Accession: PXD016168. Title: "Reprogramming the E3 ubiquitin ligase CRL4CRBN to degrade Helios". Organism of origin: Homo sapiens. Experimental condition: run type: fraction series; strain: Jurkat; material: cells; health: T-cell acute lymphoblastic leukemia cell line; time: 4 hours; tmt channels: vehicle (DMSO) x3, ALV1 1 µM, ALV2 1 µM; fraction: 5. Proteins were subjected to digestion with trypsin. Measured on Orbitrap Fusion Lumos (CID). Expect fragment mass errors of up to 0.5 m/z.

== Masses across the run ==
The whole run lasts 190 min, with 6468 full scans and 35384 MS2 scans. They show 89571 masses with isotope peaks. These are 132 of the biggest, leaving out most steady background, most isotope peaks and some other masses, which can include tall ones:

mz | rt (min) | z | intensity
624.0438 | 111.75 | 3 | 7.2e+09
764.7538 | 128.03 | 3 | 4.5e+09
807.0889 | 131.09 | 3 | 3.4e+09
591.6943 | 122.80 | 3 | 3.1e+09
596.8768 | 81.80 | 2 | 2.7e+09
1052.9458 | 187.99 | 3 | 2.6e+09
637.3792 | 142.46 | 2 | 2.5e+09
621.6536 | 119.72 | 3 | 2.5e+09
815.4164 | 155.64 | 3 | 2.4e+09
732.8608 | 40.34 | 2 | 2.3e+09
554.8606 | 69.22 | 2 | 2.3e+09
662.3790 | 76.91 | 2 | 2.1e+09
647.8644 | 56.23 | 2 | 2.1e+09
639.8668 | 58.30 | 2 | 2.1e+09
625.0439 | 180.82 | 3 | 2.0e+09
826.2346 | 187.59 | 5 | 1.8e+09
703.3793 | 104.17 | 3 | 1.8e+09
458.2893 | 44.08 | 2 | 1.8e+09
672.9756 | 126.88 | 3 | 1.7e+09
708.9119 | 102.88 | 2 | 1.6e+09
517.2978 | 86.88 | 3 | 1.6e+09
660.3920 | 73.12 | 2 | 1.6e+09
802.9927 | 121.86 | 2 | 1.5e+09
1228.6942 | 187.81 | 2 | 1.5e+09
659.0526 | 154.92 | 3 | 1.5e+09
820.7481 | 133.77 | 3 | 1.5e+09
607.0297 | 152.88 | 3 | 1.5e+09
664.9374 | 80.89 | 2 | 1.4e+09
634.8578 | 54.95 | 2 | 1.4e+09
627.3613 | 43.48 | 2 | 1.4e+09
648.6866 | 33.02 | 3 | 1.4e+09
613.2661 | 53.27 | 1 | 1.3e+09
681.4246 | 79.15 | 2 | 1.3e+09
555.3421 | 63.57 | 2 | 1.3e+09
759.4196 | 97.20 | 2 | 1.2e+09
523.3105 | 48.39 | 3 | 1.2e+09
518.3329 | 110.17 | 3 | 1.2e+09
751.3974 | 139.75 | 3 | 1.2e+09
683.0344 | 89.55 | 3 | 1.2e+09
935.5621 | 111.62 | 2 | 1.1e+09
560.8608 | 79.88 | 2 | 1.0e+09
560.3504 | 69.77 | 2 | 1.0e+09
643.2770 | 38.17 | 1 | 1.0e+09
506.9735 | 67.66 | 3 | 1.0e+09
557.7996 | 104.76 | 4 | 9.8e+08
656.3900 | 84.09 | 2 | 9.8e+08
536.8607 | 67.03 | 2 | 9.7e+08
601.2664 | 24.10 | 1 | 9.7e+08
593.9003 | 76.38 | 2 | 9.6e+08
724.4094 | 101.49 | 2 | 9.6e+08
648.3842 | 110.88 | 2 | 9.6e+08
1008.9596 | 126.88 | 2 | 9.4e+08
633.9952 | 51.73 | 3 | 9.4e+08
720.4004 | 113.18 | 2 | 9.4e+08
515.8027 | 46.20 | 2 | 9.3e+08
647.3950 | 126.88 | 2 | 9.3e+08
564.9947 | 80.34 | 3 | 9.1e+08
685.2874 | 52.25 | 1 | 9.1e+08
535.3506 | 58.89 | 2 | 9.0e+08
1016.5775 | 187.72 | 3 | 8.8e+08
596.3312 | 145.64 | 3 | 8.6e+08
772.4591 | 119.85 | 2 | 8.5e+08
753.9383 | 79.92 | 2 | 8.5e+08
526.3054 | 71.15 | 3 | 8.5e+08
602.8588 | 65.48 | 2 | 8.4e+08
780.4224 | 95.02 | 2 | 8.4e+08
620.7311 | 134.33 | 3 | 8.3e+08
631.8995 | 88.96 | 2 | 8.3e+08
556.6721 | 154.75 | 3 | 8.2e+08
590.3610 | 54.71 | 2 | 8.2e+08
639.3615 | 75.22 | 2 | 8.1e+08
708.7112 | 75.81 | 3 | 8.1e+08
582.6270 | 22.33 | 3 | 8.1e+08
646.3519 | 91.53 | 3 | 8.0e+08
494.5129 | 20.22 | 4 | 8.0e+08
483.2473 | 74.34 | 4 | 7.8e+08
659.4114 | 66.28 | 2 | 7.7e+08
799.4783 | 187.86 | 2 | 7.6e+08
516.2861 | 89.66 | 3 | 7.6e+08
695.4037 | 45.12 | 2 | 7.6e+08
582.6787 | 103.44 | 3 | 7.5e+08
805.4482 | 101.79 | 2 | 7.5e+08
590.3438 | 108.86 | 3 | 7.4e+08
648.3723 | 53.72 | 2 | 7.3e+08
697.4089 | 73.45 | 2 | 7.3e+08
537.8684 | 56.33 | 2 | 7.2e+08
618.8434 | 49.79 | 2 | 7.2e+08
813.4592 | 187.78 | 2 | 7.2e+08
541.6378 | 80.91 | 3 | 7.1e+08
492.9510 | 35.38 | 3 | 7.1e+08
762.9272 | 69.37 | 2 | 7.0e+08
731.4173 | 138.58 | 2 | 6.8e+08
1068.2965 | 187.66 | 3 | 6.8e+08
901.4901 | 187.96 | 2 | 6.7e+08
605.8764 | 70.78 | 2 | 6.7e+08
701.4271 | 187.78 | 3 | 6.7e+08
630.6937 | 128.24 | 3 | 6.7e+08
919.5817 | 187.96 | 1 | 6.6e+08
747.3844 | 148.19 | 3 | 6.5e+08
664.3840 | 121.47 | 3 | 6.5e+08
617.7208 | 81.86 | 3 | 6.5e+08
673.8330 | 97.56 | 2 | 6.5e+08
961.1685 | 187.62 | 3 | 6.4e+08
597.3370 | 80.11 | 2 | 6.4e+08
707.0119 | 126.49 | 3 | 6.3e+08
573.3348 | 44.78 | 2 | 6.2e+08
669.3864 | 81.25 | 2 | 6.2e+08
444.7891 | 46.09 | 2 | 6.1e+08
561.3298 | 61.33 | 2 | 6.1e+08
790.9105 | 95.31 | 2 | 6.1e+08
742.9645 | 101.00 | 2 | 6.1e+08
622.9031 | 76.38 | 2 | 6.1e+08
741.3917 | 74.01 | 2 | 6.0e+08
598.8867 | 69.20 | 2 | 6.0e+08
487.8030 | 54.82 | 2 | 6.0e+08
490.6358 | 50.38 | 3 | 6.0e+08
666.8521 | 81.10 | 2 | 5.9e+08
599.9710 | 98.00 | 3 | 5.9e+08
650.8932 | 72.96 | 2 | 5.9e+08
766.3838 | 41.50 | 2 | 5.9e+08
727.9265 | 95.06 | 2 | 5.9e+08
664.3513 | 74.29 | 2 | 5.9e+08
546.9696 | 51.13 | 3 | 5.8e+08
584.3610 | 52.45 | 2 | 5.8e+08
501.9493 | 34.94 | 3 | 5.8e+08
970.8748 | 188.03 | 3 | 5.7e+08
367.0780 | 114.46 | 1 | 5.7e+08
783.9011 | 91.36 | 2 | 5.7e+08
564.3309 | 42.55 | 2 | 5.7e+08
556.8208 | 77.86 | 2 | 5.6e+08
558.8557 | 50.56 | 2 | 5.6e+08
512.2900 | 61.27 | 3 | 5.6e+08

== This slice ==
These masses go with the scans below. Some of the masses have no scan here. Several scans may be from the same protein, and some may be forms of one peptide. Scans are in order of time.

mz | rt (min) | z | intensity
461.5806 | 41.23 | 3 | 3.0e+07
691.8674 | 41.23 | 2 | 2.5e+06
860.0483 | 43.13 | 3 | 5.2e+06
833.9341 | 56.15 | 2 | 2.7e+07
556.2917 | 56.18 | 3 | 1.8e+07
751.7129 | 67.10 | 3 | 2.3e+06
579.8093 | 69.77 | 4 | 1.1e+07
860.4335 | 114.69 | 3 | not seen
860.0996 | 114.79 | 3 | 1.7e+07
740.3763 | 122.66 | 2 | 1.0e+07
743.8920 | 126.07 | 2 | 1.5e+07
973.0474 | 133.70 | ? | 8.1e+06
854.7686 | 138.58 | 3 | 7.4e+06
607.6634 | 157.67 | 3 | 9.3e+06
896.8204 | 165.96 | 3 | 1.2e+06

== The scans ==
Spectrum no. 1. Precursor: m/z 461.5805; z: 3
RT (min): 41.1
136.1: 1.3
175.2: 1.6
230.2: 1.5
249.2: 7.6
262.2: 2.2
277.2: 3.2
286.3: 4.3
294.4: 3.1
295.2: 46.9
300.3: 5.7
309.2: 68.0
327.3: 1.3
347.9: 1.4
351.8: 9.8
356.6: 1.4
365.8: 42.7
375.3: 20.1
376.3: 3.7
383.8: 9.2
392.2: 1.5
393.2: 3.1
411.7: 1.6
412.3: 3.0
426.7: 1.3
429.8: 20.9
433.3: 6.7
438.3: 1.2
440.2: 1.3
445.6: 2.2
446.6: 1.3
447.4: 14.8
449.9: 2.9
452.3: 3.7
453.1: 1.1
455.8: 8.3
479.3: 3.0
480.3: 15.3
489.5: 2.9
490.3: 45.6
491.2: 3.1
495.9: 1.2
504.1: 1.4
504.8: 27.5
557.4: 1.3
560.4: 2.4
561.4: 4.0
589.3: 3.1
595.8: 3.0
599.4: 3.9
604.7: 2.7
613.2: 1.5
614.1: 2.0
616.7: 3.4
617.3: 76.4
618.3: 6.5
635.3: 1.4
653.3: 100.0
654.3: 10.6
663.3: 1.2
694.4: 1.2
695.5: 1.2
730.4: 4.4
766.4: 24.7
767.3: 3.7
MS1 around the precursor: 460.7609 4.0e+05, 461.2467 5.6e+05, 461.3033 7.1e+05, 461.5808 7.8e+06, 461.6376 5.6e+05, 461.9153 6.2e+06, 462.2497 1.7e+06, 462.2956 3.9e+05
Putative peptide: (tmt)-YSHLYDLSR, very high, 99%
Source protein: NBAS subunit of NRZ tethering complex (NBAS, A2RRP1)
Labelled peaks: 262.2 y2; 309.2 b3^2+; 365.8 b4^2+; 375.3 y3; 376.3 y3 isotope; 383.8 y6^2+; 393.2 b1; 447.4 b5^2+; 455.8 parent-H2O^3+; 480.3 b2; 490.3 y4; 491.2 y4 isotope; 504.8 b6^2+; 561.4 b7^2+; 589.3 a3; 595.8 b8-H2O^2+; 599.4 b3-H2O; 617.3 b3; 618.3 b3 isotope; 653.3 y5; 654.3 y5 isotope; 730.4 b4; 766.4 y6; 767.3 y6 isotope

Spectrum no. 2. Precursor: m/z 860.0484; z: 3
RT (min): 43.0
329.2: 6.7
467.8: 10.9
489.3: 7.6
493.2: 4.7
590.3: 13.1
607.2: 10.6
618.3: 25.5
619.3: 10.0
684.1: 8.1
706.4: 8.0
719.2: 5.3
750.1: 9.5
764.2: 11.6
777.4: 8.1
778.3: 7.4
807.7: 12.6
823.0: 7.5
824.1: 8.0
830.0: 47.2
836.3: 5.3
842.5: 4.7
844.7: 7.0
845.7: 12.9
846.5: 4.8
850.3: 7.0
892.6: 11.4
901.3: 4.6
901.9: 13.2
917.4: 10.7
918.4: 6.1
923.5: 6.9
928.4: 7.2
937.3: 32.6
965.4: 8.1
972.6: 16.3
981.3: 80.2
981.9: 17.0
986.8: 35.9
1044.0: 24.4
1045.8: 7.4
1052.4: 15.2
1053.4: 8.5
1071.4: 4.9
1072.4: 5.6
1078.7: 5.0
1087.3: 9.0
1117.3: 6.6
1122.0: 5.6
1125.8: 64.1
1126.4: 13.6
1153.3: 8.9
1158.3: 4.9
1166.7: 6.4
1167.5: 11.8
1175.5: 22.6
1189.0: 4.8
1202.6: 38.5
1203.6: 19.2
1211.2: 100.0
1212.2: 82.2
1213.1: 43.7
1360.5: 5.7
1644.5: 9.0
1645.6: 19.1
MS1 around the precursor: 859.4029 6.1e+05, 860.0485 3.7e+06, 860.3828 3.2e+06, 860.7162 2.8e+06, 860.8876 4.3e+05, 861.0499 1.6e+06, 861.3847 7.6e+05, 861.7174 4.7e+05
Putative peptide: (tmt)-VC(cam)EC(cam)RPGMFC(cam)STSAVNSC(cam)AR, very high, 99%
Source protein: Tumor necrosis factor receptor superfamily member 8 (TNFRSF8, P28908)
Labelled peaks: 329.2 b1; 467.8 b5^2+; 489.3 b2; 493.2 y4; 590.3 a3 or y5-NH3; 607.2 y5; 618.3 b3; 619.3 b3 isotope; 684.1 b9^2+; 706.4 y6; 764.2 b10^2+; 777.4 y7; 807.7 b11^2+; 823.0 y15^2+; 917.4 b5-NH3; 918.4 b5-NH3 isotope; 937.3 b14^2+; 965.4 y9; 981.3 y17^2+; 986.8 b15^2+; 1045.8 y18^2+; 1052.4 y10; 1053.4 y10 isotope; 1071.4 b7-NH3; 1087.3 b17^2+; 1125.8 y19^2+; 1167.5 b18^2+; 1202.6 b19^2+; 1644.5 y15

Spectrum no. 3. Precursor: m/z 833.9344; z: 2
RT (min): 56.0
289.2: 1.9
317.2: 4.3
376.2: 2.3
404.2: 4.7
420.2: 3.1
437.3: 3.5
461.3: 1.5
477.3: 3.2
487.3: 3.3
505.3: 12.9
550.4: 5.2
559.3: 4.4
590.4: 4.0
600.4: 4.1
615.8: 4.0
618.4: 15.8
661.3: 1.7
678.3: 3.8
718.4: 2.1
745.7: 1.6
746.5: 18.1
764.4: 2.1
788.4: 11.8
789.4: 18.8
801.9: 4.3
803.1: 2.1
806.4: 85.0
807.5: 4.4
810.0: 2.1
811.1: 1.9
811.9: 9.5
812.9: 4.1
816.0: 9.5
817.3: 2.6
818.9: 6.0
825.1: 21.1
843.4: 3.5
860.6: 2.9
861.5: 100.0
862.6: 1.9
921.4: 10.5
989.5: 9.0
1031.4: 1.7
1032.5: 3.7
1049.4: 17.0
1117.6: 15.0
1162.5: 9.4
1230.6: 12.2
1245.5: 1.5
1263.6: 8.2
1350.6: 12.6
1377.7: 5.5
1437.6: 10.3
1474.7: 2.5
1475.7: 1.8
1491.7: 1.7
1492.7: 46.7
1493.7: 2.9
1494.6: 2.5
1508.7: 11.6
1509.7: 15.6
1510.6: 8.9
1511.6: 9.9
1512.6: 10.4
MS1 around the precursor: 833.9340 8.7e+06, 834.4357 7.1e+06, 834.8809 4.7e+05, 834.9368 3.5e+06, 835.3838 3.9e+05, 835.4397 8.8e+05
Putative peptide: (tmt)-SSTIQDQQLFDR, very high, 99%
Source protein: Actin-binding protein WASF1 (WASF1, Q92558)
Labelled peaks: 289.2 a1; 317.2 b1; 376.2 a2; 404.2 b2; 420.2 y3-NH3; 437.3 y3; 477.3 a3; 487.3 b3-H2O; 505.3 b3; 550.4 y4; 590.4 a4; 600.4 b4-H2O; 618.4 b4; 661.3 y5-NH3; 678.3 y5; 718.4 a5; 746.5 b5; 788.4 y6-H2O; 789.4 y6-NH3; 806.4 y6; 807.5 y6 isotope; 825.1 parent-H2O^2+; 843.4 b6-H2O; 861.5 b6; 862.6 b6 isotope; 921.4 y7; 989.5 b7; 1031.4 y8-H2O; 1032.5 y8-NH3; 1049.4 y8; 1117.6 b8; 1162.5 y9; 1230.6 b9; 1263.6 y10; 1350.6 y11; 1377.7 b10; 1474.7 b11-H2O; 1492.7 b11; 1493.7 b11 isotope

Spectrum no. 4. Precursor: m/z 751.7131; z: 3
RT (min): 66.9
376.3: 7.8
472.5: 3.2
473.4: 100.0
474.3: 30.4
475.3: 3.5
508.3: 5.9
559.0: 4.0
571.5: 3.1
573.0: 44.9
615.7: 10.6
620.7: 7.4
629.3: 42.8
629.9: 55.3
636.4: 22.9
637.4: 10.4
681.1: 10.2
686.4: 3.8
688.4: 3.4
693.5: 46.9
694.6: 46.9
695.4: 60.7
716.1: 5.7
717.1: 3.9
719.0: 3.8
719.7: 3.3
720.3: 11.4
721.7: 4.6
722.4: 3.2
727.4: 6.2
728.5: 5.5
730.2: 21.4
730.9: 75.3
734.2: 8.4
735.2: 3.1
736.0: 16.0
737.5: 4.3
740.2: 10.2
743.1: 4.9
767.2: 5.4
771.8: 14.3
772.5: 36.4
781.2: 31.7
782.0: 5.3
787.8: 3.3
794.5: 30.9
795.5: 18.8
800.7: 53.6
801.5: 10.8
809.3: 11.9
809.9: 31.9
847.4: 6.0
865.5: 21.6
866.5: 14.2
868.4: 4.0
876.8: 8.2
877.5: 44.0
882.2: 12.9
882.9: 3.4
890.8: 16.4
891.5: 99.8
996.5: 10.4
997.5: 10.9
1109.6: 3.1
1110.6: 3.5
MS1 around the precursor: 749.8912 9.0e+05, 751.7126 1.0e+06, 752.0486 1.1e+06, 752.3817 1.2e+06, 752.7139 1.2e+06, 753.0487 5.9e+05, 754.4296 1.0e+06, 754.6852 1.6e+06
Putative peptide: (tmt)-AASMHC(cam)QELMATGYPK(tmt), very high, 99%
Source protein: NBAS subunit of NRZ tethering complex (NBAS, A2RRP1)
Labelled peaks: 376.3 y1; 473.4 y2; 474.3 y2 isotope; 508.3 b7^2+; 573.0 b8^2+; 629.3 b9^2+; 636.4 y3; 637.4 y3 isotope; 693.5 y4; 694.6 b10^2+; 727.4 b5; 730.2 b11^2+; 771.8 b12-H2O^2+; 781.2 b12^2+; 794.5 y5; 795.5 y5 isotope; 809.3 b13^2+; 847.4 y6-H2O; 865.5 y6; 866.5 y6 isotope; 890.8 b14^2+; 996.5 y7; 997.5 b7-H2O; 1109.6 y8

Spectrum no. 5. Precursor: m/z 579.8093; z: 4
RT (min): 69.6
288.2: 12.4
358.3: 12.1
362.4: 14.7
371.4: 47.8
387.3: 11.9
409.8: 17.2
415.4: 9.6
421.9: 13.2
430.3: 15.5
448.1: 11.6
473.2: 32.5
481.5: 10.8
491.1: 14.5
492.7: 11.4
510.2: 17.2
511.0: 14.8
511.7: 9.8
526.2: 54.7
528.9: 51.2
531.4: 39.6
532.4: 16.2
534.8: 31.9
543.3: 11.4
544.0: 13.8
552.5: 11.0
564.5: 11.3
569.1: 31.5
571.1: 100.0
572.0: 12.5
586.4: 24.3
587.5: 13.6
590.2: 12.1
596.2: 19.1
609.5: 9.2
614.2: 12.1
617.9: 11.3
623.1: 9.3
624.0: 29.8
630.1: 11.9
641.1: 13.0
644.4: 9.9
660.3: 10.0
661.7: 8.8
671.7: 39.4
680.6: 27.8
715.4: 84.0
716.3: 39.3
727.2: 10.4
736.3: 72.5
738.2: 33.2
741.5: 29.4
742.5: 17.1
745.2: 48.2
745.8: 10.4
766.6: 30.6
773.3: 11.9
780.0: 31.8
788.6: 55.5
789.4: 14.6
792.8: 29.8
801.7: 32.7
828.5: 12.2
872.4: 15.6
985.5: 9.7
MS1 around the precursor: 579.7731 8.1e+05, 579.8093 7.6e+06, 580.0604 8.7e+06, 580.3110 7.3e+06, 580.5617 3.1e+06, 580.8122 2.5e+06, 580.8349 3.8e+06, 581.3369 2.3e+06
Putative peptide: (tmt)-GADLEIEDAHGHTPLTLAAR, very high, 99%
Source protein: Ankyrin repeat domain-containing protein 50 (ANKRD50, Q9ULJ7)
Labelled peaks: 358.3 b2; 371.4 y7^2+; 421.9 y8^2+; 430.3 y4; 473.2 b3; 526.2 b13^3+; 531.4 y5; 532.4 y5 isotope; 534.8 y15^3+; 586.4 b4; 623.1 y12^2+; 644.4 y6; 680.6 y13^2+; 715.4 b5; 716.3 b5 isotope; 738.2 b12^2+; 741.5 y7; 742.5 y7 isotope; 745.2 y14^2+; 788.6 b13^2+; 801.7 y15^2+; 828.5 b6

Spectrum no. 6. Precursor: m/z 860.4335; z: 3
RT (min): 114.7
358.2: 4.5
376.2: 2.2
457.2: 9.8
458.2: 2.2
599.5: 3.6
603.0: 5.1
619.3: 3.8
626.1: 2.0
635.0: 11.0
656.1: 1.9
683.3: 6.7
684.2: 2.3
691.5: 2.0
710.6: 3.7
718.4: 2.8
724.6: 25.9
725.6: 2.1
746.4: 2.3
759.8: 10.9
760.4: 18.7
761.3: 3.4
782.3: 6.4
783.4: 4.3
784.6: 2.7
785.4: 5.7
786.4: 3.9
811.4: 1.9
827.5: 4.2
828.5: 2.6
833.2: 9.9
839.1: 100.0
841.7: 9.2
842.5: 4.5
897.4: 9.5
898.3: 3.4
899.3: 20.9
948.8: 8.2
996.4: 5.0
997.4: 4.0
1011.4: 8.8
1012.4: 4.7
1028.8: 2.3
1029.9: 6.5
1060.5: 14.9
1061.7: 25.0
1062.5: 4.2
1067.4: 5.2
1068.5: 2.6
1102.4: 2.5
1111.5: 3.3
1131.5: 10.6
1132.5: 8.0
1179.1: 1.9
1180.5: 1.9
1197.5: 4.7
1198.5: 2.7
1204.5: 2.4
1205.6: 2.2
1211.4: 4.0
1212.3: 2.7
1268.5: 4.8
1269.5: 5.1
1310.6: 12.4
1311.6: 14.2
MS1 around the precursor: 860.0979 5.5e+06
Putative peptide: (tmt)-QVPGSSPEWLHAYDVC(cam)M(ox)K(tmt) selected as M+1, very high, 99%
Source protein: NBAS subunit of NRZ tethering complex (NBAS, A2RRP1)
Labelled peaks: 376.2 y1; 457.2 b2; 458.2 b2 isotope; 635.0 y8^2+; 683.3 y3; 684.2 y3 isotope; 724.6 b11^2+; 760.4 b12^2+; 782.3 y4; 785.4 b6; 841.7 b13^2+; 897.4 y5; 898.3 y5 isotope; 899.3 b14^2+; 948.8 b15^2+; 1011.4 b8; 1012.4 b8 isotope; 1060.5 y6; 1061.7 y16^2+; 1131.5 y7; 1132.5 y7 isotope; 1180.5 b9-NH3; 1197.5 b9; 1198.5 b9 isotope; 1268.5 y8; 1310.6 b10

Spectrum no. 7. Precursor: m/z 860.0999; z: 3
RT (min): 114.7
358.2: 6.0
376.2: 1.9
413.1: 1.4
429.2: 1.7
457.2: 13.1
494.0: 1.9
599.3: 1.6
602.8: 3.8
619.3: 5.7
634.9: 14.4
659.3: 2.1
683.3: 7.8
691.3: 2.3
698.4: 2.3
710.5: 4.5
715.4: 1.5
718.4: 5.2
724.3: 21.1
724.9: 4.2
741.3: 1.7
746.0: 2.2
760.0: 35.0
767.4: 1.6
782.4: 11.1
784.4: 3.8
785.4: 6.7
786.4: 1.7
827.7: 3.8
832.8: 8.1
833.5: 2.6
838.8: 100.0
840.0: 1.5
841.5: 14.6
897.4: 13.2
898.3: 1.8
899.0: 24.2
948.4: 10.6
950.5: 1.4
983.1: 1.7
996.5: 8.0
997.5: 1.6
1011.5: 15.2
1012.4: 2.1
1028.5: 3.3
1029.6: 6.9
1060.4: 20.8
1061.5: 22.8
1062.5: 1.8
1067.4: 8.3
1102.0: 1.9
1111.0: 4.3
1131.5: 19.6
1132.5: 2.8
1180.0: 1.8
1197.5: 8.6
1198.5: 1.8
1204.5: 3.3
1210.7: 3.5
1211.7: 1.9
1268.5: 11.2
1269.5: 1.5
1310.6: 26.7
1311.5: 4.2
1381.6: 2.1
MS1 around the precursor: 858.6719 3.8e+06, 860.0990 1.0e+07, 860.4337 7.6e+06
Putative peptide: (tmt)-QVPGSSPEWLHAYDVC(cam)M(ox)K(tmt), very high, 99%
Source protein: NBAS subunit of NRZ tethering complex (NBAS, A2RRP1)
Labelled peaks: 376.2 y1; 457.2 b2; 634.9 y8^2+; 683.3 y3; 691.3 y9^2+; 698.4 b5; 724.3 b11^2+; 760.0 b12^2+; 782.4 y4; 784.4 y10^2+; 785.4 b6; 786.4 b6 isotope; 832.8 b13-NH3^2+ or b13-H2O^2+; 841.5 b13^2+; 897.4 y5; 898.3 y5 isotope; 899.0 b14^2+; 948.4 b15^2+; 1011.5 b8; 1012.4 b8 isotope; 1028.5 b16^2+; 1060.4 y6; 1061.5 y16^2+; 1111.0 y17^2+; 1131.5 y7; 1132.5 y7 isotope; 1197.5 b9; 1198.5 b9 isotope; 1268.5 y8; 1269.5 y8 isotope; 1310.6 b10; 1311.5 b10 isotope; 1381.6 y9

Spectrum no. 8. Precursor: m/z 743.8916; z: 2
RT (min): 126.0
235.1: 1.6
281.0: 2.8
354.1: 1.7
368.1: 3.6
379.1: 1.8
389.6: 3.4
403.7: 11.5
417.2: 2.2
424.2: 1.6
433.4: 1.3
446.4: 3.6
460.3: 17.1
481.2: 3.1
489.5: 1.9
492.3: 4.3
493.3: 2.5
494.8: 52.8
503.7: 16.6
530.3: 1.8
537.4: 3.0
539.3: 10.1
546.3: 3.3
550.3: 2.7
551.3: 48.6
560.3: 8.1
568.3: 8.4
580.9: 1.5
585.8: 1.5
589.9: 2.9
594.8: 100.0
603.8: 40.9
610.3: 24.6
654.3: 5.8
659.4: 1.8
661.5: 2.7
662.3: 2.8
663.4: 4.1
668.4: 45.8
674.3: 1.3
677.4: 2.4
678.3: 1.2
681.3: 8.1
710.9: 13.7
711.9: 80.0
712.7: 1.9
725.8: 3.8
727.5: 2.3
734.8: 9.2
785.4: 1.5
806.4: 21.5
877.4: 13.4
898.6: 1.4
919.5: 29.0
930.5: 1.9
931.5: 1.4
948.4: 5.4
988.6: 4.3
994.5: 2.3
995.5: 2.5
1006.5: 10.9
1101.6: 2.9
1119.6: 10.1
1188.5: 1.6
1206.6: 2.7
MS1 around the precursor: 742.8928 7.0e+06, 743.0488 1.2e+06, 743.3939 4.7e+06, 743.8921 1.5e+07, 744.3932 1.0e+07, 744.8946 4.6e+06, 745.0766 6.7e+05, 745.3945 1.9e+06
Putative peptide: (tmt)-GHDAPVLSLSFD, very high, 99%
Source protein: WD repeat and HMG-box DNA-binding protein 1 (WDHD1, O75717)
Labelled peaks: 281.0 y2; 368.1 y3; 403.7 b6^2+; 424.2 b2; 460.3 b7^2+; 481.2 y4; 494.8 b8-H2O^2+; 503.7 b8^2+; 539.3 b3; 550.3 y5-H2O; 551.3 b9-H2O^2+ or y5-NH3; 560.3 b9^2+; 568.3 y5; 594.8 b10-H2O^2+; 603.8 b10^2+; 610.3 b4; 663.4 y6-H2O; 668.4 b11-H2O^2+; 677.4 b11^2+; 681.3 y6; 734.8 parent-H2O^2+; 806.4 b6; 877.4 y8; 919.5 b7; 930.5 y9-H2O; 931.5 y9-H2O isotope; 948.4 y9; 988.6 b8-H2O; 1006.5 b8; 1101.6 b9-H2O; 1119.6 b9; 1206.6 b10

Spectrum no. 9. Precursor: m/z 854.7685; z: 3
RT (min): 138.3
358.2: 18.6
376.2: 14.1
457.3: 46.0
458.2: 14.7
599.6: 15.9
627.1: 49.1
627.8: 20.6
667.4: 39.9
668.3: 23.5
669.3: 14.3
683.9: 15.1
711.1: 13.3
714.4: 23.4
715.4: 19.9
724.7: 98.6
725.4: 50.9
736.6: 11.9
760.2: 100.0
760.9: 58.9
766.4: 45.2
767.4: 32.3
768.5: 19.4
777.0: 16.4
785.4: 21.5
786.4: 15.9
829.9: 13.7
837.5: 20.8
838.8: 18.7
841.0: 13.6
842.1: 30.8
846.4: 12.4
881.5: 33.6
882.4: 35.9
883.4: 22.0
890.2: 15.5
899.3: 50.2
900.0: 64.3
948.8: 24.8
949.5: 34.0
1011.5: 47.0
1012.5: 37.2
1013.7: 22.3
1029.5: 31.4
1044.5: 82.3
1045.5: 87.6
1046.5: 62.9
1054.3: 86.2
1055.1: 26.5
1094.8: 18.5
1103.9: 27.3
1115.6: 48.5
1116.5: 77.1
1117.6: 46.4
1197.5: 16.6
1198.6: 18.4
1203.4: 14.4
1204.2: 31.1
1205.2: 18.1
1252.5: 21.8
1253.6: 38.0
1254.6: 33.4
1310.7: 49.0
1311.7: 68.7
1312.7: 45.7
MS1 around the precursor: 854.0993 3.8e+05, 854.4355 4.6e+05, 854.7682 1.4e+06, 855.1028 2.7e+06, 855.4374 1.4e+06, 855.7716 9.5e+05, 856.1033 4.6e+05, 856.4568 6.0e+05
Against scan 7, this peptide measures about 15.99 Da lighter. Recurring here: that scan's b8, b9, b10, b11^2+, b12^2+, b14^2+, b15^2+ and y1. Moved by the same mass: that scan's y3 to 667.4, y4 to 766.4, y5 to 881.5, y6 to 1044.5, y7 to 1115.6.
Putative peptide: (tmt)-QVPGSSPEWLHAYDVC(cam)MK(tmt), very high, 99%
Source protein: NBAS subunit of NRZ tethering complex (NBAS, A2RRP1)
Labelled peaks: 358.2 b1; 376.2 y1; 457.3 b2; 458.2 b2 isotope; 599.6 b9^2+; 667.4 y3; 724.7 b11^2+; 760.2 b12^2+; 766.4 y4; 785.4 b6; 841.0 y11^2+; 881.5 y5; 882.4 b7; 883.4 b7 isotope; 899.3 b14^2+; 948.8 b15^2+; 1011.5 b8; 1012.5 b8 isotope; 1044.5 y6; 1115.6 y7; 1197.5 b9; 1252.5 y8; 1310.7 b10

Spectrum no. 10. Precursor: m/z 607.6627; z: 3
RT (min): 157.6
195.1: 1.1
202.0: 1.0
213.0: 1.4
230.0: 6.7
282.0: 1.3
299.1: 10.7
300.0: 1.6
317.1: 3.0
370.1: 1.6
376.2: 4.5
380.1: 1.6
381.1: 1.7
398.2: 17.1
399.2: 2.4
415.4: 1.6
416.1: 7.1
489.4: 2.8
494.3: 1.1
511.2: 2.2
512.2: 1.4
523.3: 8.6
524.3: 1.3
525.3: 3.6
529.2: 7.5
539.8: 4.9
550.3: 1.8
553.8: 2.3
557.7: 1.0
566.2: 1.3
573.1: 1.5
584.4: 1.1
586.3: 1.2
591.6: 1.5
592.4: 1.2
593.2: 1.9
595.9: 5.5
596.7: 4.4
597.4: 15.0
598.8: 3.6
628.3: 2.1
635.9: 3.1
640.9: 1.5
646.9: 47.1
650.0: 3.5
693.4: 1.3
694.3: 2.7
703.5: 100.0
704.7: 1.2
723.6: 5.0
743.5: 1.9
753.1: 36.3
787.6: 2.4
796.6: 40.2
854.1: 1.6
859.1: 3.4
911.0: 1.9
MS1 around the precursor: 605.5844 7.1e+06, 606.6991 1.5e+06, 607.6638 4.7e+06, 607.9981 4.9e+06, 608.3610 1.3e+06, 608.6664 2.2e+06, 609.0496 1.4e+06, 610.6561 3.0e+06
Putative peptide: NDSVIVDTFHGLFK(tmt), very high, 99%
Source protein: Ubiquitin carboxyl-terminal hydrolase 11 (USP11, P51784) (or a close relative)
Labelled peaks: 230.0 b2; 299.1 b3-H2O; 317.1 b3; 376.2 y1; 398.2 b4-H2O; 416.1 b4; 489.4 y6^2+; 511.2 b5-H2O; 523.3 y2; 524.3 y2 isotope; 529.2 b5; 539.8 y7^2+; 597.4 y8^2+; 628.3 b6; 646.9 y9^2+; 650.0 b12^2+; 703.5 y10^2+; 723.6 b13^2+; 753.1 y11^2+; 787.6 y12-H2O^2+; 796.6 y12^2+

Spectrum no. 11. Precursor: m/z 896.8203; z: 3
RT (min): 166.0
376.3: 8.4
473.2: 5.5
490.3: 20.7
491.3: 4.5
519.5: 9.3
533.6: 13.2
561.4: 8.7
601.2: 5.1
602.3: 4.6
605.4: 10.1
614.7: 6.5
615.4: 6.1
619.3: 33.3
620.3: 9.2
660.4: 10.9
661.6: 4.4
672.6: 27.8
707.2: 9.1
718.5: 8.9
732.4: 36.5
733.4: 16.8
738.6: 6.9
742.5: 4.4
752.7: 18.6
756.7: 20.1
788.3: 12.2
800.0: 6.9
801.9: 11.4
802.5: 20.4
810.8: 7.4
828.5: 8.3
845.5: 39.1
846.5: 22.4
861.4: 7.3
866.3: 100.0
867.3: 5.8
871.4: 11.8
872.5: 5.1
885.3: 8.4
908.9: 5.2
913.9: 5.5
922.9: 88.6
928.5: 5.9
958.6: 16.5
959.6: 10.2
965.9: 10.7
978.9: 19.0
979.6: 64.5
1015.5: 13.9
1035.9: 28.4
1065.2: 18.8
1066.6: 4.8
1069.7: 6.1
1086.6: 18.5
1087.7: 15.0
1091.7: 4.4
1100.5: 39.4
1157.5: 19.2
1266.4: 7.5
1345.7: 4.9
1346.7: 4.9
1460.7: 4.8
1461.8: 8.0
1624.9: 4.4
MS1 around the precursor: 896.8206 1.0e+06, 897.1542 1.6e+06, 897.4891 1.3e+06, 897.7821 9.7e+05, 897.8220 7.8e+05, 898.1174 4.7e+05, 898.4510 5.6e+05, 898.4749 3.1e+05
Putative peptide: (tmt)-ILASQEGHYDC(cam)VQILLENK(tmt), very high, 99%
Source protein: Ankyrin repeat domain-containing protein 50 (ANKRD50, Q9ULJ7)
Labelled peaks: 376.3 y1; 473.2 y2-NH3; 490.3 y2; 491.3 y2 isotope; 533.6 b8^2+; 614.7 b9^2+; 619.3 y3; 620.3 y3 isotope; 672.6 b10^2+; 732.4 y4; 733.4 y4 isotope; 742.5 b5; 752.7 b11^2+; 801.9 b12^2+; 828.5 y5-NH3; 845.5 y5; 846.5 y5 isotope; 866.3 b13^2+; 871.4 b6; 872.5 b6 isotope; 922.9 b14^2+; 928.5 b7; 958.6 y6; 959.6 y6 isotope; 978.9 b15^2+; 1035.9 b16^2+; 1069.7 y7-NH3; 1086.6 y7; 1087.7 y7 isotope; 1100.5 b17^2+; 1157.5 b18^2+; 1345.7 y9; 1346.7 y9 isotope; 1460.7 y10

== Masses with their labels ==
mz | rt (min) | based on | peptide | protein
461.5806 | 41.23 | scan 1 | (tmt)-YSHLYDLSR | NBAS
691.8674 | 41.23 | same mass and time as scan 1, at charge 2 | (tmt)-YSHLYDLSR | NBAS
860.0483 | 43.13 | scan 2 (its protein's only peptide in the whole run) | (tmt)-VC(cam)EC(cam)RPGMFC(cam)STSAVNSC(cam)AR | TNFRSF8 (rests on one peptide)
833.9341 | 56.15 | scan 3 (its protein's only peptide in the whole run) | (tmt)-SSTIQDQQLFDR | WASF1 (rests on one peptide)
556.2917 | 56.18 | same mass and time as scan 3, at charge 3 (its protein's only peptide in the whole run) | (tmt)-SSTIQDQQLFDR | WASF1 (rests on one peptide)
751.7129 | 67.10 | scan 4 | (tmt)-AASMHC(cam)QELMATGYPK(tmt) | NBAS
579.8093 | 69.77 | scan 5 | (tmt)-GADLEIEDAHGHTPLTLAAR | ANKRD50
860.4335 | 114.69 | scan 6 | (tmt)-QVPGSSPEWLHAYDVC(cam)M(ox)K(tmt) selected as M+1 | NBAS
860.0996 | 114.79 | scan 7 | (tmt)-QVPGSSPEWLHAYDVC(cam)M(ox)K(tmt) | NBAS
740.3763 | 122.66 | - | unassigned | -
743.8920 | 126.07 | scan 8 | (tmt)-GHDAPVLSLSFD | WDHD1
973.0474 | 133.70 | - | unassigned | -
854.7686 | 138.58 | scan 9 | (tmt)-QVPGSSPEWLHAYDVC(cam)MK(tmt) | NBAS
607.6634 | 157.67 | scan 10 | NDSVIVDTFHGLFK(tmt) | USP11 (or a close relative)
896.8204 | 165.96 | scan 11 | (tmt)-ILASQEGHYDC(cam)VQILLENK(tmt) | ANKRD50

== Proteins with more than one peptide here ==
- Scans 1, 4, 6, 7 and 9: 3 peptides of NBAS subunit of NRZ tethering complex (NBAS, A2RRP1). These scans cover residues 1299-1314, 1865-1882 and 1987-1995 of its 2371 residues.
- Scans 5 and 11: 2 peptides of Ankyrin repeat domain-containing protein 50 (ANKRD50, Q9ULJ7). These scans cover residues 568-587 and 885-903 of its 1429 residues.